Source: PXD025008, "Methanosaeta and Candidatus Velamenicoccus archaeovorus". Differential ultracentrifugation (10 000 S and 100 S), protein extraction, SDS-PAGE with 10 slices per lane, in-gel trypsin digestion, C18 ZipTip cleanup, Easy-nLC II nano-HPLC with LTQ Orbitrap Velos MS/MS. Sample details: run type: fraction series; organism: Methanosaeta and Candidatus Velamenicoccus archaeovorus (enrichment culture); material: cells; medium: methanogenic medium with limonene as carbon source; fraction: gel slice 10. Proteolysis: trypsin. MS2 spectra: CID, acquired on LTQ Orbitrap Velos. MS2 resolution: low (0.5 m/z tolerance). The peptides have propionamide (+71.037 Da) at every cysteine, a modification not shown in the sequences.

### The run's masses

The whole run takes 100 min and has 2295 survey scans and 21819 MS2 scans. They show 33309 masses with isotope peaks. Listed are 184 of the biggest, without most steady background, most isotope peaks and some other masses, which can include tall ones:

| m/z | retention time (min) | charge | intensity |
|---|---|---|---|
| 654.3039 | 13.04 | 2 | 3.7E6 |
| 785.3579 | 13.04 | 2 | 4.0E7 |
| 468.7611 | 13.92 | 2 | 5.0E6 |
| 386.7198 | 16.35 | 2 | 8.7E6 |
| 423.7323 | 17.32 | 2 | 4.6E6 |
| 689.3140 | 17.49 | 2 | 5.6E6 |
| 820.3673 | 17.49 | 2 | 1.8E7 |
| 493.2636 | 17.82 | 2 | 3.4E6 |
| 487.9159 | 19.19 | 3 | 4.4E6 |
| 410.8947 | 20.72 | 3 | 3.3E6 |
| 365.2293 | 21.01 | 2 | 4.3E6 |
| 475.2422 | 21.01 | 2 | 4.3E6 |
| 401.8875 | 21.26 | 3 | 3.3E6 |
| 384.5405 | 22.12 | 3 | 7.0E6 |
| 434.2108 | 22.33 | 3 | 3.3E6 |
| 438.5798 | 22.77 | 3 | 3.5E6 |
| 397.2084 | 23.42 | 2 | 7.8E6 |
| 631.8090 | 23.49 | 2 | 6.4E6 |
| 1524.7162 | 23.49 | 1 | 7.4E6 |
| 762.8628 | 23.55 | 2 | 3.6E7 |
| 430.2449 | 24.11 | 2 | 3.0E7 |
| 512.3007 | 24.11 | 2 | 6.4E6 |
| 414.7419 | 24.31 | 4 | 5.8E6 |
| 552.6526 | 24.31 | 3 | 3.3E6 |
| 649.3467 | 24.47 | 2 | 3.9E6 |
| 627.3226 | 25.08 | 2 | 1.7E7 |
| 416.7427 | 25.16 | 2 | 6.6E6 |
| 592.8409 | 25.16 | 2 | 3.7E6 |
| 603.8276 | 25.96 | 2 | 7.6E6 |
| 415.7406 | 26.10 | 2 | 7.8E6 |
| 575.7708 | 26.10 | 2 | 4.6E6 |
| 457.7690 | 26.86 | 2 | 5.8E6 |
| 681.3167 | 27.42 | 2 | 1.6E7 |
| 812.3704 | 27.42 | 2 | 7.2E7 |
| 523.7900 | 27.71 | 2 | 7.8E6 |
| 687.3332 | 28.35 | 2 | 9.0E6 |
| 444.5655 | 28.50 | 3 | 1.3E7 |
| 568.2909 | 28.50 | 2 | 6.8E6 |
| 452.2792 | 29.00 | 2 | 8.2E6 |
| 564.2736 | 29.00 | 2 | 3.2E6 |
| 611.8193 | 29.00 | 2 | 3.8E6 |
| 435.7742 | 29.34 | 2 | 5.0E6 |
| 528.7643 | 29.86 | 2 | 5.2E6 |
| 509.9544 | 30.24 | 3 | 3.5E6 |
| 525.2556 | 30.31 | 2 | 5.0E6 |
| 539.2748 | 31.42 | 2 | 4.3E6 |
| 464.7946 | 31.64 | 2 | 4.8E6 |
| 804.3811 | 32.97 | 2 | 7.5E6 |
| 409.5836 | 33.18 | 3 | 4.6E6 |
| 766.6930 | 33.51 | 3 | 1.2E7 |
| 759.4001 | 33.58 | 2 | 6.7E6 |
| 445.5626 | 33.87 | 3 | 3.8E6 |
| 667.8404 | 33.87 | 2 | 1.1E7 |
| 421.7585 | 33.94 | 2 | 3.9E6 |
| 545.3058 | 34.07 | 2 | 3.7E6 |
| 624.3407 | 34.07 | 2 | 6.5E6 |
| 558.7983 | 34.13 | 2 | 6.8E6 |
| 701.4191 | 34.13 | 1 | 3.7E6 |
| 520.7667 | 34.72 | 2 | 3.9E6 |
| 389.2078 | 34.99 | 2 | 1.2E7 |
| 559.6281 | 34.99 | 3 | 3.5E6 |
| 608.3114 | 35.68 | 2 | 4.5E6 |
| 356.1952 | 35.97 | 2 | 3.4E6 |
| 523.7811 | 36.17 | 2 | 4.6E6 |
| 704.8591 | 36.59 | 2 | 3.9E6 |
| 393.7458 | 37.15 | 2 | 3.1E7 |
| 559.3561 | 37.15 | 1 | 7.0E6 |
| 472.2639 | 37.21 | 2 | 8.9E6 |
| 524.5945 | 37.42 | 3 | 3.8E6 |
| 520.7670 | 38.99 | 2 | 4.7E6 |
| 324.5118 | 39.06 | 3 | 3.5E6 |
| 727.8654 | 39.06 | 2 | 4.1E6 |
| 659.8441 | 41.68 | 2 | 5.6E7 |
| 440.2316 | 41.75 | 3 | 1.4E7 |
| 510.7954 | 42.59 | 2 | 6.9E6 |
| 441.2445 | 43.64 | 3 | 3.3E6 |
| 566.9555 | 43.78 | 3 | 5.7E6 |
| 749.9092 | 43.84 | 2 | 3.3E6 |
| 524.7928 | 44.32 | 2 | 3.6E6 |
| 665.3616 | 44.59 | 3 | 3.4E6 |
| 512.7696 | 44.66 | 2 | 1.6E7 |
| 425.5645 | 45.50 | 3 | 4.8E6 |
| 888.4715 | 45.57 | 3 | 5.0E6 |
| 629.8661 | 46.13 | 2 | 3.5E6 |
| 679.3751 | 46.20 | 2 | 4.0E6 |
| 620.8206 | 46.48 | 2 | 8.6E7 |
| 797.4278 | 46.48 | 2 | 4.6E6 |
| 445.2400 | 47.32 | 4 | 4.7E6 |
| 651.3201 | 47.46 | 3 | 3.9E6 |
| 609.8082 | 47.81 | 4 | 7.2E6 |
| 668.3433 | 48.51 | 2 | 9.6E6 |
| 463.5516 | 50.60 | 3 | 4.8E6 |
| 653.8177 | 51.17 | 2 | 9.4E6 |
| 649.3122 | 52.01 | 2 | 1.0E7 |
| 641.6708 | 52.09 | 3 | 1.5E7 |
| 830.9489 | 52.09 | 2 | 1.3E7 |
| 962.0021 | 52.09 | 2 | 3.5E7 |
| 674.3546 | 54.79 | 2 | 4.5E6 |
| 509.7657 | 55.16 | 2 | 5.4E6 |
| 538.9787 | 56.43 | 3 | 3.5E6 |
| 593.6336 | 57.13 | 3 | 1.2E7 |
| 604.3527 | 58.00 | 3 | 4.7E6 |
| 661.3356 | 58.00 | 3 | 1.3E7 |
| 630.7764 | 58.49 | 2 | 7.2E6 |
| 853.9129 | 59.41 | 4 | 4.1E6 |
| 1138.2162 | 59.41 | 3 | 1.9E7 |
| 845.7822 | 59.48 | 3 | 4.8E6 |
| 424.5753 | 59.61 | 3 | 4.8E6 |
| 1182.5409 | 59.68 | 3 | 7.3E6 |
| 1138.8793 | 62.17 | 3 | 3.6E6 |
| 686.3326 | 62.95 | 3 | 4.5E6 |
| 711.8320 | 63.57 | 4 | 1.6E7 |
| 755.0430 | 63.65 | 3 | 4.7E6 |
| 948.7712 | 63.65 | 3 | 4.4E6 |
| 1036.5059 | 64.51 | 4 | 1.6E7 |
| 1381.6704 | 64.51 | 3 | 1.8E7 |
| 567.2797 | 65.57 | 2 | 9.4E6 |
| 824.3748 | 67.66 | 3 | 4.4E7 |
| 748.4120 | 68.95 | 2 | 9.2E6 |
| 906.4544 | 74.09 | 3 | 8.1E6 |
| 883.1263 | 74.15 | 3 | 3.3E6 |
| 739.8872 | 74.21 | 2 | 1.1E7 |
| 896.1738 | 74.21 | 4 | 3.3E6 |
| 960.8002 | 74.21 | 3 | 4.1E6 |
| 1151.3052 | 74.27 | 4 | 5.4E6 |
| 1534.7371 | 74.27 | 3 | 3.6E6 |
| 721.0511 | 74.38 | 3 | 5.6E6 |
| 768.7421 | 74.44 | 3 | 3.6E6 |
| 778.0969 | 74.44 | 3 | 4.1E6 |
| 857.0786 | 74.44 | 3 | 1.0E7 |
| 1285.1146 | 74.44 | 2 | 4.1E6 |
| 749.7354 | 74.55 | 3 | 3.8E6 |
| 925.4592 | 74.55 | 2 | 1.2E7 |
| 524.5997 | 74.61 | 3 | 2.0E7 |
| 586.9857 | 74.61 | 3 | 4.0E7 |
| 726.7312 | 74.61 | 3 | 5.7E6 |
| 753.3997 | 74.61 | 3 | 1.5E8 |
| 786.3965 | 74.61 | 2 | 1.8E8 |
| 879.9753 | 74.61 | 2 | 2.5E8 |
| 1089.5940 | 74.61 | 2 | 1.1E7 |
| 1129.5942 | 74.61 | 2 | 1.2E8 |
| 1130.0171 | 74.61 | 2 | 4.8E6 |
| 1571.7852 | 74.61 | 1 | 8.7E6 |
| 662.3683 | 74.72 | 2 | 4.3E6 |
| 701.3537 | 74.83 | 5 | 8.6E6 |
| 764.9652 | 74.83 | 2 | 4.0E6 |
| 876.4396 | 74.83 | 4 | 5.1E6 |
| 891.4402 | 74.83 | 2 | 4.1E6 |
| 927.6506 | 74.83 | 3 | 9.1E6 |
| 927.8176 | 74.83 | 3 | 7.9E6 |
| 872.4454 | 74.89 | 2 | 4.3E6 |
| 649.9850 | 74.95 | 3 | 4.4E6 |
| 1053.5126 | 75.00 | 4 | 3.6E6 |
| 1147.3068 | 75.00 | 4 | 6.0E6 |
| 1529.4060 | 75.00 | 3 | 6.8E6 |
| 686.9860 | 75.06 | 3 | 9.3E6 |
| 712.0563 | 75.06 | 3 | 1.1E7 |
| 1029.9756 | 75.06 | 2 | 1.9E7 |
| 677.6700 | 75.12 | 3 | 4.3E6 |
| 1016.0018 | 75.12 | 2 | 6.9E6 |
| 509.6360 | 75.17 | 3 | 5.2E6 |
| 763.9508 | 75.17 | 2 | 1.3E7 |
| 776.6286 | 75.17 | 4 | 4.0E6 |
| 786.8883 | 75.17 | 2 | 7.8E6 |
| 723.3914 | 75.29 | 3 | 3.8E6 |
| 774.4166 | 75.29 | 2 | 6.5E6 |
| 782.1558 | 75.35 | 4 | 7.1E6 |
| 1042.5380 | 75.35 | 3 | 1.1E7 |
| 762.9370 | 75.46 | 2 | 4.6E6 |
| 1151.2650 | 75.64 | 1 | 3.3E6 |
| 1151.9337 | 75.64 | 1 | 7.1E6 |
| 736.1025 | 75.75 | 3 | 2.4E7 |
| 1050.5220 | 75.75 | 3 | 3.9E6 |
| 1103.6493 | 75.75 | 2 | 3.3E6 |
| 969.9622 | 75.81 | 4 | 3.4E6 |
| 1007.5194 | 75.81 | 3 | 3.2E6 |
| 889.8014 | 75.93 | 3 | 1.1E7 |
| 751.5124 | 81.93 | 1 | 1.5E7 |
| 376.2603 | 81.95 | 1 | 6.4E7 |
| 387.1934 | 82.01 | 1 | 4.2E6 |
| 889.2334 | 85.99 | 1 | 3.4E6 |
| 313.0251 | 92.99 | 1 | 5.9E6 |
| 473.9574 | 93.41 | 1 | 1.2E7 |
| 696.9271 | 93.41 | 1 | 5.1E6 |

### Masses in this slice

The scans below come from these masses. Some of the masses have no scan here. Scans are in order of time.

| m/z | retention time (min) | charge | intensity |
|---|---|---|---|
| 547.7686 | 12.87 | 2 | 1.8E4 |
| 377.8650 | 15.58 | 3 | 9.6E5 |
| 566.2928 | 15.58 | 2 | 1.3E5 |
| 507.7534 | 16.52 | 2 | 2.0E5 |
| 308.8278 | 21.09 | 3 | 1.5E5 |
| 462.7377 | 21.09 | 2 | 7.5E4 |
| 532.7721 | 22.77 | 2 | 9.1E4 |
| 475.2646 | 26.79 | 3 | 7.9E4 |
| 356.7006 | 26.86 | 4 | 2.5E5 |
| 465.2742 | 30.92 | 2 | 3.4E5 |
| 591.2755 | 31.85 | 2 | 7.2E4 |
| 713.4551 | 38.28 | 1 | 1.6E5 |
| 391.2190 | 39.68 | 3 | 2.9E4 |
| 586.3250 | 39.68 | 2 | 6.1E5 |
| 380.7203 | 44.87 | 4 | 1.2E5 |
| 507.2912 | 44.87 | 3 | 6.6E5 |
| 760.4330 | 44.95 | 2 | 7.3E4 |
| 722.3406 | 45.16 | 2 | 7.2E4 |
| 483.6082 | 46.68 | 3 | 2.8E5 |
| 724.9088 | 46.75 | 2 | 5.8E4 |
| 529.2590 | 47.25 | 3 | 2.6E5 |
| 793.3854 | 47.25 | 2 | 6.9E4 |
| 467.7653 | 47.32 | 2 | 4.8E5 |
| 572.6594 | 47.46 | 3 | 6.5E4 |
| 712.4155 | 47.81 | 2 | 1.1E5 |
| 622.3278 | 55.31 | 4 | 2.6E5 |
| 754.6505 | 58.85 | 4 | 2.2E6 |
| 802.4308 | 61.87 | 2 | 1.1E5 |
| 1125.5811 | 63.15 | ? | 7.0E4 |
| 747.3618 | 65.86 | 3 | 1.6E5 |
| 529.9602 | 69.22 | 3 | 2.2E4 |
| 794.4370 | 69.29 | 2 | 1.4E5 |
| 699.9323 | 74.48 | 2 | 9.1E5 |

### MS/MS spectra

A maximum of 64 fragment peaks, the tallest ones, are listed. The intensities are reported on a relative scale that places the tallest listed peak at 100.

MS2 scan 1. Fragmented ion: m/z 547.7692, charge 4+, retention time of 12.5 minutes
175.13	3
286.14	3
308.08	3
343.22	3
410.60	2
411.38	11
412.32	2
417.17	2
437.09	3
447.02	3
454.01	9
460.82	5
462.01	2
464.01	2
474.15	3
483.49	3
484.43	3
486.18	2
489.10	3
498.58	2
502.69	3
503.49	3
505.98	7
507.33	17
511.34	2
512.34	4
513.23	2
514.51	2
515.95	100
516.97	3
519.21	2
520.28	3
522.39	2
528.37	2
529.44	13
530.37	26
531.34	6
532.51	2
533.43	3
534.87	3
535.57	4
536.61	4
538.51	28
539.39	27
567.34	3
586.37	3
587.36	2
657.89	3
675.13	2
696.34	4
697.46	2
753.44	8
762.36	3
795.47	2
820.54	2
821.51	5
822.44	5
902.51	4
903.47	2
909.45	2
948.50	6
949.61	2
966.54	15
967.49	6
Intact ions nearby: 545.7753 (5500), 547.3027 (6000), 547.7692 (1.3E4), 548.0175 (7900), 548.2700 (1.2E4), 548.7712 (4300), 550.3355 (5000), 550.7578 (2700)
Best hit: not identified

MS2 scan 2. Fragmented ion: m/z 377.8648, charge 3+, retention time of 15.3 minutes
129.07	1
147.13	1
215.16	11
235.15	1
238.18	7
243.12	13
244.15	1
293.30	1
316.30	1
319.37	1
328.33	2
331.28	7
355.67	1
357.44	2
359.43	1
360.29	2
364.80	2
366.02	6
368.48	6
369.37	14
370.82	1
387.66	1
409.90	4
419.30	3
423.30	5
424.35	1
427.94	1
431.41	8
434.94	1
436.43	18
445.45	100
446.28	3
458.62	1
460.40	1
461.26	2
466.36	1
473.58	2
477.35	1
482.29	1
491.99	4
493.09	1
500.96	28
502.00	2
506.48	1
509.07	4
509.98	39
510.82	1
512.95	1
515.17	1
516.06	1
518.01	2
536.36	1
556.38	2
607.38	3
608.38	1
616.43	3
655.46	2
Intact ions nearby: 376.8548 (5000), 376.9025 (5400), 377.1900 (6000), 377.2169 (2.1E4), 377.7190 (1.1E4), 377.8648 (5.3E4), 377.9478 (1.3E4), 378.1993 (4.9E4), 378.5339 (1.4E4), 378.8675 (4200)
Best hit: IEAYVHTGNK (prob. 0.99)
Assigned peaks:
445.45,y8++
509.98,y9++
500.96,y9-H2O++
436.43,b8++ or y8-H2O++
243.12,b2
215.16,a2
409.90,y7++
419.30,y4
328.33,y6++
357.44,b6++

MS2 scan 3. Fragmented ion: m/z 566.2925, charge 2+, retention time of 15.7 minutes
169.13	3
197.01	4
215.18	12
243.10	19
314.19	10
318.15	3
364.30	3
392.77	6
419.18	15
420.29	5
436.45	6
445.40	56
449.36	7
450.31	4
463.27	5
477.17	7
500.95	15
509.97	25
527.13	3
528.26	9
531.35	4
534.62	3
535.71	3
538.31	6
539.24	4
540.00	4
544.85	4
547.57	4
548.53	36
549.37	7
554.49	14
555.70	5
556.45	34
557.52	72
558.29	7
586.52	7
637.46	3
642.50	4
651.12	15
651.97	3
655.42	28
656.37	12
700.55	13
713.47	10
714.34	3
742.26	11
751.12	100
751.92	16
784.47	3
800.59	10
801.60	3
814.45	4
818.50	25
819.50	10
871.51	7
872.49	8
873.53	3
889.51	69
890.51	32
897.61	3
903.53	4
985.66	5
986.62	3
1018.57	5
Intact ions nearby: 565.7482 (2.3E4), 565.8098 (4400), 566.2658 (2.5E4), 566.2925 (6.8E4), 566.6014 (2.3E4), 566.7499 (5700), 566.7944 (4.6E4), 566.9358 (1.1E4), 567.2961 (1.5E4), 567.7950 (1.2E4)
Same neutral mass as scan 2, at another charge and at about the same time. The peaks in common include that scan's b2, y4, y8++ and y9++.
Best hit: IEAYVHTGNK (prob. 0.99)
Assigned peaks:
557.52,precursor-H2O++
889.51,y8
445.40,y8++
556.45,y5
890.51,y8 M+1
655.42,y6
509.97,y9++
818.50,y7
243.10,b2
419.18,y4
500.95,y9-H2O++
215.18,a2
656.37,y6 M+1
314.19,b3
713.47,b6
819.50,y7 M+1
872.49,y8-NH3
449.36,a4
477.17,b4
538.31,y5-H2O
985.66,b9
420.29,y4 M+1
1018.57,y9
814.45,b7
873.53,y8-NH3 M+1
714.34,b6 M+1
318.15,y3
986.62,b9 M+1
637.46,y6-H2O

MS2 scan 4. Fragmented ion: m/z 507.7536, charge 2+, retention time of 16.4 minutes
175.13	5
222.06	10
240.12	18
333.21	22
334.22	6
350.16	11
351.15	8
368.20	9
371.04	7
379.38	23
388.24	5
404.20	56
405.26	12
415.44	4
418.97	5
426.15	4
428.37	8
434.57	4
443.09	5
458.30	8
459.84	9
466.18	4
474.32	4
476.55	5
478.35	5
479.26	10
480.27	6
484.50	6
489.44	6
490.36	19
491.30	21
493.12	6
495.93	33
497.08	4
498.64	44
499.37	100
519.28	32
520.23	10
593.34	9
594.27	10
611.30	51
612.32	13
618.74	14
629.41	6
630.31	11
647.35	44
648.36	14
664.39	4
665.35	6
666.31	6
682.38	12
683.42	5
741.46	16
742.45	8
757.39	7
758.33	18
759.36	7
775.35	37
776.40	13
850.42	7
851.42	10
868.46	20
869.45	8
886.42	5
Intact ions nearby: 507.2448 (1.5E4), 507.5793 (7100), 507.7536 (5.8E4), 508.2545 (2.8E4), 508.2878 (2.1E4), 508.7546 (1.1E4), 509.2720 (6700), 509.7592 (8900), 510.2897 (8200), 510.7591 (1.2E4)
Best hit: (pyro)-QKQQDAWK (prob. 0.99)
Assigned peaks:
404.20,y3
611.30,b5
647.35,y5
498.64,precursor-H2O++
775.35,y6
519.28,y4
379.38,y6-H2O++
333.21,y2
868.46,b7
240.12,b2
758.33,y6-NH3
648.36,y5 M+1
776.40,y6 M+1
612.32,b5 M+1
405.26,y3 M+1
682.38,b6
350.16,b3-H2O
630.31,y5-NH3
594.27,b5-NH3
479.26,b4-NH3
222.06,b2-H2O
520.23,y4 M+1
851.42,b7-NH3
368.20,b3
593.34,b5-H2O
869.45,b7 M+1
759.36,y6-NH3 M+1
850.42,b7-H2O
757.39,y6-H2O
629.41,y5-H2O
665.35,b6-NH3
886.42,y7-NH3
388.24,y6++
478.35,b4-H2O
683.42,b6 M+1
664.39,b6-H2O

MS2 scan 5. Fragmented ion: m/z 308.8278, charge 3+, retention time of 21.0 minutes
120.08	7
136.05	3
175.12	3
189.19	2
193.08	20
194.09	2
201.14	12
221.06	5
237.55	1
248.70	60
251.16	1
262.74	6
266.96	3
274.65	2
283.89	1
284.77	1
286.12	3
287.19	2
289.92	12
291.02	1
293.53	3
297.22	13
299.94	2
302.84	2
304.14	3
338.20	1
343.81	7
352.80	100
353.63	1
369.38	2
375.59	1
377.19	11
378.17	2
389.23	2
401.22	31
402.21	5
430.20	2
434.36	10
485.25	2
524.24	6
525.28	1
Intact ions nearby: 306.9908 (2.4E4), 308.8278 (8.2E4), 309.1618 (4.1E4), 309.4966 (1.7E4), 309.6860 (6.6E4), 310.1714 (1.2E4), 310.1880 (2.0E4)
Best hit: GYRFPER (prob. 0.99)
Assigned peaks:
352.80,y5++
401.22,y3
193.08,a2
201.14,y3++
289.92,y6+++
377.19,b3
434.36,y6++
120.08,imm F
262.74,b4++
524.24,b4
221.06,b2
402.21,y3 M+1
175.12,y1
136.05,imm Y
304.14,y2
286.12,y2-H2O
274.65,y4++
378.17,b3 M+1
525.28,b4 M+1

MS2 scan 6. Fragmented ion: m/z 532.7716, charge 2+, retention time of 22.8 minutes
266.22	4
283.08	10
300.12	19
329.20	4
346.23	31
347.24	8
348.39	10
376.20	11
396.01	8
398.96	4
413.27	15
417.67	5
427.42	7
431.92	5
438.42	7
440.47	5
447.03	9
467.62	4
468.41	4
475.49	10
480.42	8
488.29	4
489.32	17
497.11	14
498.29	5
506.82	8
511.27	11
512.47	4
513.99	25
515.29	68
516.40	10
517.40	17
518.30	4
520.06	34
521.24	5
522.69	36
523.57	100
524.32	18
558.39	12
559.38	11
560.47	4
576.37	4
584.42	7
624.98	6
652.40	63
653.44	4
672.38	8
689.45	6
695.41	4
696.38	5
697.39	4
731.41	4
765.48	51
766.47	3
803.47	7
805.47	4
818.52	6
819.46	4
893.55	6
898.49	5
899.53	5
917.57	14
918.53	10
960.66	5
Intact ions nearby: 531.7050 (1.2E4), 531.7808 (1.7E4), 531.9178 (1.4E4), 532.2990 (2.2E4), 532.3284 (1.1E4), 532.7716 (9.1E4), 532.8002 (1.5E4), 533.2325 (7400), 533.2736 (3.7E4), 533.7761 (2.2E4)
Best hit: NGQIYLNDK (prob. 0.99)
Assigned peaks:
523.57,precursor-H2O++
652.40,y5
765.48,y6
300.12,b3
489.32,y4
413.27,b4
558.39,b5-H2O
376.20,y3
283.08,b3-NH3
672.38,b6-NH3
803.47,b7
689.45,b6
893.55,y7
576.37,b5
653.44,y5 M+1
766.47,y6 M+1

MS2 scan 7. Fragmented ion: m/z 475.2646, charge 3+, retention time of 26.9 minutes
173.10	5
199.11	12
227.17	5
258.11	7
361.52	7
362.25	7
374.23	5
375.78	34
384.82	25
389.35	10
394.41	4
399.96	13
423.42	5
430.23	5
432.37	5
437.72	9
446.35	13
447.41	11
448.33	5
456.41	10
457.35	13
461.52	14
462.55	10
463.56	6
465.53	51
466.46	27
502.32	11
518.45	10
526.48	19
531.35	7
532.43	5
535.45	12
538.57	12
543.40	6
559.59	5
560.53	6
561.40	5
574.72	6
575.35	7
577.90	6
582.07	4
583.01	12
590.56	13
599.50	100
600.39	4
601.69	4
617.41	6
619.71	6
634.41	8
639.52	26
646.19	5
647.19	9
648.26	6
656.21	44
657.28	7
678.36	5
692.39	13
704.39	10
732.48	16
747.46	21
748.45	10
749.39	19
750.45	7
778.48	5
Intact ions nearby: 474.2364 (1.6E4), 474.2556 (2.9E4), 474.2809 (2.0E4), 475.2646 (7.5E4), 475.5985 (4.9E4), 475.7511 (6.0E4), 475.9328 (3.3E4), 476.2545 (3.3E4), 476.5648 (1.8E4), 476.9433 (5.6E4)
Best hit: LLKEGDEHLIEK (prob. 0.99)
Assigned peaks:
599.50,y10++
656.21,y11++ or b6
375.78,y6-H2O++
639.52,y5 or b11++
535.45,y9++
199.11,a2
502.32,y4
518.45,b9++
389.35,y3
437.72,y11+++
258.11,y2-H2O
227.17,b2

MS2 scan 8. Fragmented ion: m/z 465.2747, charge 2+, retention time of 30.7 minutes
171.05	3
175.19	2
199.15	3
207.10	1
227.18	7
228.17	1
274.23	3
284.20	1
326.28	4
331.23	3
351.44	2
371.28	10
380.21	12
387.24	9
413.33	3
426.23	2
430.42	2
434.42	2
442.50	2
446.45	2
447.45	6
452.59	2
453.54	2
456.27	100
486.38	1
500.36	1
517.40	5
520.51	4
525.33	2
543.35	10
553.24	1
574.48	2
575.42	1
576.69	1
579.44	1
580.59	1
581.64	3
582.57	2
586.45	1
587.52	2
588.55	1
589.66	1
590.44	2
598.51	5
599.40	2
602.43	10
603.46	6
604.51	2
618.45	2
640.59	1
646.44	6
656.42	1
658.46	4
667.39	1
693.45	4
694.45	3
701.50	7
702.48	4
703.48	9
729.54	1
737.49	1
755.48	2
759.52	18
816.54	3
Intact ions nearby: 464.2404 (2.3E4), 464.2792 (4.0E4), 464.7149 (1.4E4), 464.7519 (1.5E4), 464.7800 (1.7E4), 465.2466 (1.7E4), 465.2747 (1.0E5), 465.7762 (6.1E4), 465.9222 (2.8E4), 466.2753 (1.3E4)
Best hit: LGTDGVIVR (prob. 0.99)
Assigned peaks:
456.27,precursor-H2O++
759.52,y7
380.21,y7++
543.35,b6 or y5
371.28,y7-H2O++
387.24,b4 or y3
658.46,y6
816.54,y8
171.05,b2
274.23,y2
525.33,b6-H2O
426.23,b5-H2O

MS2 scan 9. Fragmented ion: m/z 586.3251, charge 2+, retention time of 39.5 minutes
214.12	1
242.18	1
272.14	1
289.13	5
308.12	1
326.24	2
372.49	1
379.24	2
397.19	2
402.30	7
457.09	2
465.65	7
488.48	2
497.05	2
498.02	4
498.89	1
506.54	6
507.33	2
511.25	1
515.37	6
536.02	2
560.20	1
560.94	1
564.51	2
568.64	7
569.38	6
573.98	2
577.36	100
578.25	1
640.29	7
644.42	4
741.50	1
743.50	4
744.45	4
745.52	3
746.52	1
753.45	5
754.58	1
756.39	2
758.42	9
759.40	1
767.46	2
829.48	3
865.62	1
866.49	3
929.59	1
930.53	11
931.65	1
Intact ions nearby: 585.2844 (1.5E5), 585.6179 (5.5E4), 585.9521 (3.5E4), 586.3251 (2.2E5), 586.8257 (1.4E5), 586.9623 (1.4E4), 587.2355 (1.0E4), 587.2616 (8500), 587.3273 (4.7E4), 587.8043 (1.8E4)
Best hit: QITANELLNR (prob. 0.99)
Assigned peaks:
577.36,precursor-H2O++
930.53,y8
758.42,y6
402.30,y3
640.29,b6-NH3
515.37,y4
753.45,b7-NH3
289.13,y2
644.42,y5
829.48,y7
866.49,b8-NH3
754.58,b7-NH3 M+1
931.65,y8 M+1
759.40,y6 M+1

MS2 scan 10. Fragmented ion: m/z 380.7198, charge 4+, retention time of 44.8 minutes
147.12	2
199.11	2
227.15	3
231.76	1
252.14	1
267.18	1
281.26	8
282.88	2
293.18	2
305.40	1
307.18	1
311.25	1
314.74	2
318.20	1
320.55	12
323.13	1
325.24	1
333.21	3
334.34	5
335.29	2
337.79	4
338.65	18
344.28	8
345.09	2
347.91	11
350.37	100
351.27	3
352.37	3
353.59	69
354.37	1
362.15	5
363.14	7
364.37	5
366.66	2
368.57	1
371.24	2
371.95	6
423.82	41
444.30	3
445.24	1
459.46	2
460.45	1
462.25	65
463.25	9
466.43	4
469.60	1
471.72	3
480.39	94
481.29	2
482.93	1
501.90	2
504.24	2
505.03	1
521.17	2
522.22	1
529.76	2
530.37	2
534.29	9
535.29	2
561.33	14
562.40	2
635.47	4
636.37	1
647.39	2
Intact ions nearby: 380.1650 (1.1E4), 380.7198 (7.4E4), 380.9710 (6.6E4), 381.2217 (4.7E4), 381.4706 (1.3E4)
Best hit: RHDLIPNLVESVK (prob. 0.99)
Assigned peaks:
480.39,b8++
353.59,b9+++
462.25,y4
423.82,b7++
561.33,y5
320.55,b8+++
463.25,y4 M+1
281.26,y5++
635.47,b5
337.79,y6++
444.30,y4-H2O
333.21,y3
529.76,b9++
562.40,y5 M+1
636.37,b5 M+1
445.24,y4-H2O M+1

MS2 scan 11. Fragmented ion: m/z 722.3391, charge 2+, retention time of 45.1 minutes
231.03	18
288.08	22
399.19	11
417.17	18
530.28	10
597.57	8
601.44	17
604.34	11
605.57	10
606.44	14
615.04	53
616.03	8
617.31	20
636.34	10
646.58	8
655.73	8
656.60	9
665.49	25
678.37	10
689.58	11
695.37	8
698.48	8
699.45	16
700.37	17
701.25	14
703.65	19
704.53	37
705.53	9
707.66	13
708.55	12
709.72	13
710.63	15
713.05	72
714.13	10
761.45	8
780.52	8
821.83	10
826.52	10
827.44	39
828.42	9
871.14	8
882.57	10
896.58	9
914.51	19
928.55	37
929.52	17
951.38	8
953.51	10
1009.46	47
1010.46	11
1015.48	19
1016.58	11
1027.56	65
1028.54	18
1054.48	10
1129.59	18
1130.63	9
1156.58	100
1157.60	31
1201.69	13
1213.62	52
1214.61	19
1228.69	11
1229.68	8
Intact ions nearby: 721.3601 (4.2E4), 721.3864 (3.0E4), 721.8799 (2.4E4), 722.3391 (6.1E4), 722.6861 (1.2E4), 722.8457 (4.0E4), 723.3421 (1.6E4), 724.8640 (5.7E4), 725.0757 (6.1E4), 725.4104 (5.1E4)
Best hit: LEFTAHGASIEGPD (prob. 0.99)
Assigned peaks:
1156.58,b11
713.05,precursor-H2O++
1027.56,b10
1213.62,b12
1009.46,b10-H2O
827.44,b8
1157.60,b11 M+1
288.08,y3
617.31,y6
914.51,b9
1214.61,b12 M+1
417.17,y4
231.03,y2
1028.54,b10 M+1
601.44,y12++
699.45,b6
1201.69,y12
1010.46,b10-H2O M+1
399.19,y4-H2O
953.51,y10
1054.48,y11
882.57,y9
530.28,y5
828.42,b8 M+1
655.73,b13++

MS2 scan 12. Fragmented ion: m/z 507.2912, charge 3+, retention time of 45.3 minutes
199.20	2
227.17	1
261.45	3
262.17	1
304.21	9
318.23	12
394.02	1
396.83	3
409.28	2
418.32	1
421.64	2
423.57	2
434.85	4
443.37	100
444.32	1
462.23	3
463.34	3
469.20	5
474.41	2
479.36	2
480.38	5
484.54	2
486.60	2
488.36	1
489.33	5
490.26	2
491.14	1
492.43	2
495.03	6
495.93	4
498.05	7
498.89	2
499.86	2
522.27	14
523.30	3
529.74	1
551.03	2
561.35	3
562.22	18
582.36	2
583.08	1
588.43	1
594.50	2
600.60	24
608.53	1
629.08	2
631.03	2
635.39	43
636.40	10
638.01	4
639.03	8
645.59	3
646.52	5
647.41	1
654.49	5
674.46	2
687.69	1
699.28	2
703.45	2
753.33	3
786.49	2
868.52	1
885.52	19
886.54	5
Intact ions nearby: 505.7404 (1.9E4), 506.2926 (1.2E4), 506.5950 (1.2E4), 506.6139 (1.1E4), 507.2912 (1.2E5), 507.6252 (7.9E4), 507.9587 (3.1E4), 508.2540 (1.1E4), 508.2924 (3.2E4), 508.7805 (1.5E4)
Same neutral mass as scan 10, in a different charge state and at about the same time. Shared peaks include that scan's b5, b8++, y4 and y5.
Best hit: RHDLIPNLVESVK (prob. 0.99)
Assigned peaks:
443.37,y8++
635.39,b5
885.52,y8
522.27,b4
318.23,b5++
636.40,b5 M+1
886.54,y8 M+1
480.38,b8++
638.01,b11++
561.35,y5
462.23,y4
523.30,b4 M+1
409.28,b3

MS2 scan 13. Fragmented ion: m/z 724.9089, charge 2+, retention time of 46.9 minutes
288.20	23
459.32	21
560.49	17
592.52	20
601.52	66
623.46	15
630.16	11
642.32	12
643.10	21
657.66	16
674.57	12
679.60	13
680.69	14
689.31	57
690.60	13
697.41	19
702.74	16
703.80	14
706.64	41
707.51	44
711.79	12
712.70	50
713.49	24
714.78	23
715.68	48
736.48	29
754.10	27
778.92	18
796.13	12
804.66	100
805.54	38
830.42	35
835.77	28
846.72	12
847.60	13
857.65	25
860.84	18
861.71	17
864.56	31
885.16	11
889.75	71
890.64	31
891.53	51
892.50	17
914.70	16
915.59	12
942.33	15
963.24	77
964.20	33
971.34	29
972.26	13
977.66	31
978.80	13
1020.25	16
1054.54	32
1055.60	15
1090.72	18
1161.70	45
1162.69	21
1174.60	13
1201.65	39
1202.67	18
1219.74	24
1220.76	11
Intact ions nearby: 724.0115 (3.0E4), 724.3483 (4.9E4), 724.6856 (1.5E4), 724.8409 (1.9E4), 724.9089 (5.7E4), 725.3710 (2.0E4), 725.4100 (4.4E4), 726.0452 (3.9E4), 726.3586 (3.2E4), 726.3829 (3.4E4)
Best hit: TKEIIQGYIDLR (prob. 0.99)
Assigned peaks:
715.68,precursor-H2O++
1161.70,b10
864.56,y7
977.66,y8
736.48,y6
1219.74,y10
288.20,y2
1162.69,b10 M+1
1090.72,y9
978.80,y8 M+1
679.60,y5
674.57,y11++
1220.76,y10 M+1

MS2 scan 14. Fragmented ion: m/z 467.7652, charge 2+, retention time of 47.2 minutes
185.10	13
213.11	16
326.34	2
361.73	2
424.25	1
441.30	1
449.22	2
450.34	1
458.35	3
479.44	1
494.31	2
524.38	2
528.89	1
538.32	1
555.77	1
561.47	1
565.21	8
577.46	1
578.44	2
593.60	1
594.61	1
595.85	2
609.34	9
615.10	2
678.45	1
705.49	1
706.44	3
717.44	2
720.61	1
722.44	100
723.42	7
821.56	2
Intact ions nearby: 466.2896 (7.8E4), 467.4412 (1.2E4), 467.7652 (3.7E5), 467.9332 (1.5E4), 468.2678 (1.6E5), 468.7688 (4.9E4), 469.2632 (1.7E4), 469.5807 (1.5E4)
Best hit: LVIDFEAK (prob. 0.99)
Assigned peaks:
722.44,y6
213.11,b2
185.10,a2
609.34,y5
723.42,y6 M+1
361.73,y6++
494.31,y4
821.56,y7
717.44,b6
441.30,b4

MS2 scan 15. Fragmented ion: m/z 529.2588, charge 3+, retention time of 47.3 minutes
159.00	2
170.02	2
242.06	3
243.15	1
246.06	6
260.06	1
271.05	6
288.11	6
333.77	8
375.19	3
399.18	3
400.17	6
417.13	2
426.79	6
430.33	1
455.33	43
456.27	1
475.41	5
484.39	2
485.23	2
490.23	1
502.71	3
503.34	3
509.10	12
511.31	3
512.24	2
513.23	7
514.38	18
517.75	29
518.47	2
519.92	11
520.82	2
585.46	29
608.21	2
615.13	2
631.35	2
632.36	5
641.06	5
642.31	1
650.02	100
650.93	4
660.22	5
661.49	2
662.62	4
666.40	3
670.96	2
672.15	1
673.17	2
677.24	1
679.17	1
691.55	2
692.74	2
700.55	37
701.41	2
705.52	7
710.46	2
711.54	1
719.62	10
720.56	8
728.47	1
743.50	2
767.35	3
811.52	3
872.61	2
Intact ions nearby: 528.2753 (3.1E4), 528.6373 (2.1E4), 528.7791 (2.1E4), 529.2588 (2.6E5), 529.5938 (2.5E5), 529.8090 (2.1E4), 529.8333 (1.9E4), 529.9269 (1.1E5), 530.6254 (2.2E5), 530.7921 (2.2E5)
Best hit: WTELFGGEYKEAR (prob. 0.99)
Assigned peaks:
650.02,y11++
455.33,y8++
700.55,y12++
585.46,y10++
519.92,y9-H2O++
333.77,y5++
426.79,y7++
246.06,y2
288.11,b2
666.40,y5
399.18,b3-H2O
375.19,y3
503.34,y4
670.96,b11++

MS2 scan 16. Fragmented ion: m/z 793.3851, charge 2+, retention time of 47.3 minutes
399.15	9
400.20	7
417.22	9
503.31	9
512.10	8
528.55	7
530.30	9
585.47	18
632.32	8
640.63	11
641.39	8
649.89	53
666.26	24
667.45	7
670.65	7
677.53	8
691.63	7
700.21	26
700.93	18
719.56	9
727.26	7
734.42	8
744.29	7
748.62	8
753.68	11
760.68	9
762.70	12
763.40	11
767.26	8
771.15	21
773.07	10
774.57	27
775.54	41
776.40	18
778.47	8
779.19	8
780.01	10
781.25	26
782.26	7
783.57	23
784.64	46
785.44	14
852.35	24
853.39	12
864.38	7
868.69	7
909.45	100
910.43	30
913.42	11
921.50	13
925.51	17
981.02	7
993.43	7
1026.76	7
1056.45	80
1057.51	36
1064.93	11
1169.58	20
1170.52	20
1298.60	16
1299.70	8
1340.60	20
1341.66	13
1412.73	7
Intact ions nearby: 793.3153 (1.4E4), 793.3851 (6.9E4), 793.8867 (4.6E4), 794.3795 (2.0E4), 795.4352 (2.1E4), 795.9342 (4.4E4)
Same neutral mass as scan 15, at another charge and at about the same time. Shared peaks include that scan's y4, y5, y10++ and y11++.
Best hit: WTELFGGEYKEAR (prob. 0.99)
Assigned peaks:
909.45,y8
1056.45,y9
649.89,y11++
784.64,precursor-H2O++
1057.51,y9 M+1
910.43,y8 M+1
852.35,y7
666.26,y5
1169.58,y10
1340.60,b11
585.47,y10++
1298.60,y11
1341.66,b11 M+1
853.39,y7 M+1
530.30,b4
399.15,b3-H2O
503.31,y4
417.22,b3
734.42,b6
778.47,y6-NH3
1299.70,y11 M+1
512.10,b4-H2O
667.45,y5 M+1

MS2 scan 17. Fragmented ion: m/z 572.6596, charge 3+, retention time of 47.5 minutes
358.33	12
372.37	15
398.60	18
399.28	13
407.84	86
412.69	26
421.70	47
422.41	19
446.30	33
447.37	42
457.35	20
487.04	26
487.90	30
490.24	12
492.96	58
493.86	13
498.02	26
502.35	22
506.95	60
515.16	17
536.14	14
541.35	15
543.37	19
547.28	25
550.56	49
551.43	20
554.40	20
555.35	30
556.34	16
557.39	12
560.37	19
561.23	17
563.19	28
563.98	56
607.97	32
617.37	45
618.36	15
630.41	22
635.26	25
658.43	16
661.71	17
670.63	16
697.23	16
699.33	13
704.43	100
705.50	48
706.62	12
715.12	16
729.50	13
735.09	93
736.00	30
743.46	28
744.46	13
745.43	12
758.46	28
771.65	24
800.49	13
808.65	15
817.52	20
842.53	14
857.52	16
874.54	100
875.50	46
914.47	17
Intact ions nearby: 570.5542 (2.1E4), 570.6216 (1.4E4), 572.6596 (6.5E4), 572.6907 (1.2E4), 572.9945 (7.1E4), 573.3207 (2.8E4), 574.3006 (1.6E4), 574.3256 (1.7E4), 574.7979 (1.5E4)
Best hit: RKEESLVGLSDTILR (prob. 0.99)
Assigned peaks:
704.43,y6
874.54,y8
506.95,b9++
550.56,b10++
705.50,y6 M+1
421.70,b7++
875.50,y8 M+1
617.37,y5
607.97,b11++
743.46,b6
771.65,b14++ or y14-H2O++
502.35,y4
630.41,b5
817.52,y7
543.37,b4
715.12,b13++
658.43,b12++
372.37,b6++
618.36,y5 M+1
842.53,b7
744.46,b6 M+1

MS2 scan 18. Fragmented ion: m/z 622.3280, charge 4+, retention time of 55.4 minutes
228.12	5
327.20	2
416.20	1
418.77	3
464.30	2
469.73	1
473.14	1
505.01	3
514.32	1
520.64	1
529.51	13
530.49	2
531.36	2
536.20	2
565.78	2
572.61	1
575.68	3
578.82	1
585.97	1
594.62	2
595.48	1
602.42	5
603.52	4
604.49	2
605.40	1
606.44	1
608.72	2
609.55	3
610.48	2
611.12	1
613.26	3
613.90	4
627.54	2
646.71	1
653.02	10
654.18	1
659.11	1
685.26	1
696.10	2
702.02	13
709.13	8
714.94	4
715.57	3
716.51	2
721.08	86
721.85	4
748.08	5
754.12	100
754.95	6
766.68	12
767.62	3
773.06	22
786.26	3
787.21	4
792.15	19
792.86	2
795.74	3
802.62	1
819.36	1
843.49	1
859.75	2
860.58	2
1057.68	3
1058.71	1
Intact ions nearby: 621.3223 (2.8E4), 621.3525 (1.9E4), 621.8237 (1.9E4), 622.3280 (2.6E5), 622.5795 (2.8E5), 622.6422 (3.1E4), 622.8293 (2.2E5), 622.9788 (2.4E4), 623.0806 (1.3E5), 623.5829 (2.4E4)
Best hit: LNVGFTHSVDYPVPEGIKIDASK (prob. 0.99)
Assigned peaks:
754.12,y21+++
721.08,y20+++
792.15,y22+++
702.02,y19+++
529.51,y10++
766.68,y14++
653.02,y18+++
709.13,y13++
228.12,b2
1057.68,y10
715.57,b13++
327.20,b3
531.36,b5
627.54,y12++
1058.71,y10 M+1

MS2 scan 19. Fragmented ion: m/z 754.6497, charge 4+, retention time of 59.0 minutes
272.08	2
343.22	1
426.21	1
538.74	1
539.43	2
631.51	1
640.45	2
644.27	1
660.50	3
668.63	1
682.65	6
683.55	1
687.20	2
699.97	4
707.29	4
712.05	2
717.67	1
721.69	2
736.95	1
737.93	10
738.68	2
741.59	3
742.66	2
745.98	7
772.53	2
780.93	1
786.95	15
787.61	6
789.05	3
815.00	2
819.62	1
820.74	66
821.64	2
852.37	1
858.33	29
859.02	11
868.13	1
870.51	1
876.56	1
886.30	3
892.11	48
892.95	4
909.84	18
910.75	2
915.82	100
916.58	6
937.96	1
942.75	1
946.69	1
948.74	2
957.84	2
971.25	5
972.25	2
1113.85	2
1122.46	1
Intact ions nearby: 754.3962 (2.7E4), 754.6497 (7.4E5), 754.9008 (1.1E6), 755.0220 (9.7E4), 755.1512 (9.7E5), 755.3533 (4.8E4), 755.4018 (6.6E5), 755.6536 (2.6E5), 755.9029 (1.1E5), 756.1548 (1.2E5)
Best hit: unknown

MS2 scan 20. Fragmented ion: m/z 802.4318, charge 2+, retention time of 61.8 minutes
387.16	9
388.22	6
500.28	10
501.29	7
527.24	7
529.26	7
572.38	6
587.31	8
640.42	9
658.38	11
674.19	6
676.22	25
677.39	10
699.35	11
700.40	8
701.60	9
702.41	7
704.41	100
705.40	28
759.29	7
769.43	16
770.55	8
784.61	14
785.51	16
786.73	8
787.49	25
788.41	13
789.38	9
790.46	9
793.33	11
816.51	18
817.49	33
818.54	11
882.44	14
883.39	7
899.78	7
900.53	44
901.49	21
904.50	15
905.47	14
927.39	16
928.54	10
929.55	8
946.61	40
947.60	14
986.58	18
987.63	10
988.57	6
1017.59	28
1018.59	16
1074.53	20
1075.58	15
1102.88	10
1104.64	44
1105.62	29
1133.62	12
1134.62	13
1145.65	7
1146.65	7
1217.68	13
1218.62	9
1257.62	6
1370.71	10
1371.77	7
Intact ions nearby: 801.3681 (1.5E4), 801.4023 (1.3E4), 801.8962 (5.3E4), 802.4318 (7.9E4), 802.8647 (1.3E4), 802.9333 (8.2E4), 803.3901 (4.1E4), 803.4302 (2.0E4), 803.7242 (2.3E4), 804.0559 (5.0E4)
Best hit: SGLEISAEIPLM(ox)ISK (prob. 0.99)
Assigned peaks:
704.41,y6
1104.64,y10
900.53,b9
946.61,y8
817.49,y7
1105.62,y10 M+1
705.40,y6 M+1
1017.59,y9
787.49,b8
901.49,b9 M+1
769.43,b8-H2O
1018.59,y9 M+1
947.60,y8 M+1
882.44,b9-H2O
788.41,b8 M+1
1217.68,y11
793.33,precursor-H2O++
818.54,y7 M+1
658.38,b7
1370.71,b13
500.28,b5
1218.62,y11 M+1
640.42,b7-H2O
387.16,b4
770.55,b8-H2O M+1
587.31,b6
883.39,b9-H2O M+1
1371.77,b13 M+1
674.19,y12++
1257.62,b12

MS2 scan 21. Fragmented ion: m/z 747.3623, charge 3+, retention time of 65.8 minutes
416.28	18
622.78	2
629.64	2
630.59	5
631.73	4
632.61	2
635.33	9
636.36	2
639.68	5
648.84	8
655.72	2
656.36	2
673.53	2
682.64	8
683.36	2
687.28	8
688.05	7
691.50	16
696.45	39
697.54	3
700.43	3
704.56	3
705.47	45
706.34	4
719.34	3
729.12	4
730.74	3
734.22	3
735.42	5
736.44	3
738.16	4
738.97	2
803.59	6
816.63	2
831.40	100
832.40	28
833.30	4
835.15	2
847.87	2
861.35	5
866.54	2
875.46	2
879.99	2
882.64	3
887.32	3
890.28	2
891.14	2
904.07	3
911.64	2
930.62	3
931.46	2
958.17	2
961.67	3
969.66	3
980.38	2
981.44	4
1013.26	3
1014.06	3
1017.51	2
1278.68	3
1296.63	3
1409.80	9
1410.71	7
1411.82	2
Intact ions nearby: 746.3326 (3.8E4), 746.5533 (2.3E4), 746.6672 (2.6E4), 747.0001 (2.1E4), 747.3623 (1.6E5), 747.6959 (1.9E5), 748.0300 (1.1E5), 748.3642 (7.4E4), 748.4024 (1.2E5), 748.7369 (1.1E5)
Best hit: NKDITFELFDSVPVSEDER (prob. 0.99)
Assigned peaks:
831.40,y7
705.47,b12++
696.45,b12-H2O++ or y12++
832.40,y7 M+1
416.28,y7++
691.50,a6
1409.80,b12
635.33,y5
1410.71,b12 M+1
803.59,b14++
719.34,b6
930.62,y8
961.67,b8
835.15,y14++
636.36,y5 M+1
1017.51,y9
931.46,y8 M+1

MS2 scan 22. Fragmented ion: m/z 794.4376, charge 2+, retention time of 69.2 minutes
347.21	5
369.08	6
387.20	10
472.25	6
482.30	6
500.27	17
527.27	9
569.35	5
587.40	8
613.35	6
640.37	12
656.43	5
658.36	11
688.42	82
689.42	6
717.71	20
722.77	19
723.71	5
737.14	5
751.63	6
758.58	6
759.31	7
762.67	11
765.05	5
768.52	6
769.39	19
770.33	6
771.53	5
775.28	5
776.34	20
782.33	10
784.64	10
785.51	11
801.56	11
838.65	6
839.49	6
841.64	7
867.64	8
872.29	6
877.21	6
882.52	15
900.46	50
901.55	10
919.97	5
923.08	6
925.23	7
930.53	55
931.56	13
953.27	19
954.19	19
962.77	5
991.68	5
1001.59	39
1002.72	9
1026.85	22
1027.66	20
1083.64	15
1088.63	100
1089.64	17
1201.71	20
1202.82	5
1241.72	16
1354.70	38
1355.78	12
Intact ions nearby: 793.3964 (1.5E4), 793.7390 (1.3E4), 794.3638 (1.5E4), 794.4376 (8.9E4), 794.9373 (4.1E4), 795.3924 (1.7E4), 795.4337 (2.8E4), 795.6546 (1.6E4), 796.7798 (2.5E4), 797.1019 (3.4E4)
Against scan 20, this peptide measures about 15.99 Da lighter. The peaks in common include that scan's b4, b5, b6, b7 and b9. Shifted by that mass: that scan's b12 to 1241.72, b13 to 1354.70, y6 to 688.42, y7 to 801.56, y8 to 930.53.
Best hit: SGLEISAEIPLMISK (prob. 0.99)
Assigned peaks:
1088.63,y10
688.42,y6
930.53,y8
900.46,b9
1001.59,y9
1354.70,b13
1201.71,y11
769.39,b8-H2O
722.77,y13++
1089.64,y10 M+1
500.27,b5
1241.72,b12
882.52,b9-H2O
931.56,y8 M+1
1355.78,b13 M+1
640.37,b7-H2O
785.51,precursor-H2O++
801.56,y7
658.36,b7
387.20,b4
901.55,b9 M+1
1002.72,y9 M+1
587.40,b6
759.31,a8
689.42,y6 M+1
472.25,a5
770.33,b8-H2O M+1
369.08,b4-H2O
482.30,b5-H2O
1202.82,y11 M+1
569.35,b6-H2O
347.21,y3

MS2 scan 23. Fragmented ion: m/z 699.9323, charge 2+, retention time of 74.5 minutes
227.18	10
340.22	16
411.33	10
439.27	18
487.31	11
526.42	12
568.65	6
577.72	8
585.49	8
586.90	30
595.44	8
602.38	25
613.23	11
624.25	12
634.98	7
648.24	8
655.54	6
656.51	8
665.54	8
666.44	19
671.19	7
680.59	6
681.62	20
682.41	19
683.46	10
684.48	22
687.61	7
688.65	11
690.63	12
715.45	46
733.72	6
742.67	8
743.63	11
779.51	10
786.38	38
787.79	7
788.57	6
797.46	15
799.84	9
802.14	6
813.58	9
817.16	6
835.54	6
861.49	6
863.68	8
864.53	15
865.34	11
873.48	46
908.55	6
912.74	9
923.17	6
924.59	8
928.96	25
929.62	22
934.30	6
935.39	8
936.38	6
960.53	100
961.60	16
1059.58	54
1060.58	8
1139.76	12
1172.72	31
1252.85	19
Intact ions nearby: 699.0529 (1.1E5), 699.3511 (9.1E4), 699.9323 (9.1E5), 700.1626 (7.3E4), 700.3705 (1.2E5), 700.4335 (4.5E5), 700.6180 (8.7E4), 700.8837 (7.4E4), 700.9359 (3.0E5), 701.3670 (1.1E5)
Best hit: LLIVSSAIDNLLK (prob. 0.99)
Assigned peaks:
960.53,y9
1059.58,y10
873.48,y8
715.45,y6
786.38,y7
1172.72,y11
586.90,y11++
602.38,y5
684.48,b7
666.44,b7-H2O
1252.85,b12
439.27,b4
340.22,b3
961.60,y9 M+1
797.46,b8
526.42,b5
1139.76,b11
487.31,y4
227.18,b2
411.33,a4
779.51,b8-H2O
595.44,b6-H2O
1060.58,y10 M+1

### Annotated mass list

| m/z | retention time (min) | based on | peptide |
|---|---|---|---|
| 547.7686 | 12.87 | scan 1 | unlabelled |
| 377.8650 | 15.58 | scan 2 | IEAYVHTGNK |
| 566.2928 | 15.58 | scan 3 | IEAYVHTGNK |
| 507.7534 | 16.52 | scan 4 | (pyro)-QKQQDAWK |
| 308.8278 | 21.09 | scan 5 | GYRFPER |
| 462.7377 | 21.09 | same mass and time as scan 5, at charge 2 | GYRFPER |
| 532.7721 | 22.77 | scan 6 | NGQIYLNDK |
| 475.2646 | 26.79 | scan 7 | LLKEGDEHLIEK |
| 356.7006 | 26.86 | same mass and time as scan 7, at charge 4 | LLKEGDEHLIEK |
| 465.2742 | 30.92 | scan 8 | LGTDGVIVR |
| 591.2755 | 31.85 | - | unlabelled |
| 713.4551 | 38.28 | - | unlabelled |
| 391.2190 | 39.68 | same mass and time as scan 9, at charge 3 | QITANELLNR |
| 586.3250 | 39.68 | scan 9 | QITANELLNR |
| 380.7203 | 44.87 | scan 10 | RHDLIPNLVESVK |
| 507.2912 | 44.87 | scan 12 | RHDLIPNLVESVK |
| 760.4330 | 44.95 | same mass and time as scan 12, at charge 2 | RHDLIPNLVESVK |
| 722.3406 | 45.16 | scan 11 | LEFTAHGASIEGPD |
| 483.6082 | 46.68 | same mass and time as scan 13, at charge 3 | TKEIIQGYIDLR |
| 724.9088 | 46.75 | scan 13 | TKEIIQGYIDLR |
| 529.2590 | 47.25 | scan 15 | WTELFGGEYKEAR |
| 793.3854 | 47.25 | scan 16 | WTELFGGEYKEAR |
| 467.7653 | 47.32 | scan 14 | LVIDFEAK |
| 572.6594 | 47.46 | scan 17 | RKEESLVGLSDTILR |
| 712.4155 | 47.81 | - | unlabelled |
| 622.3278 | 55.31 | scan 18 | LNVGFTHSVDYPVPEGIKIDASK |
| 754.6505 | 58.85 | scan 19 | unlabelled |
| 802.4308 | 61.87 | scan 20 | SGLEISAEIPLM(ox)ISK |
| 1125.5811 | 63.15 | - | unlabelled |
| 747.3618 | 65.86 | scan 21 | NKDITFELFDSVPVSEDER |
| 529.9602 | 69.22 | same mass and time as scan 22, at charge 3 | SGLEISAEIPLMISK |
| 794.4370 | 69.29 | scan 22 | SGLEISAEIPLMISK |
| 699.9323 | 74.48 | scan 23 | LLIVSSAIDNLLK |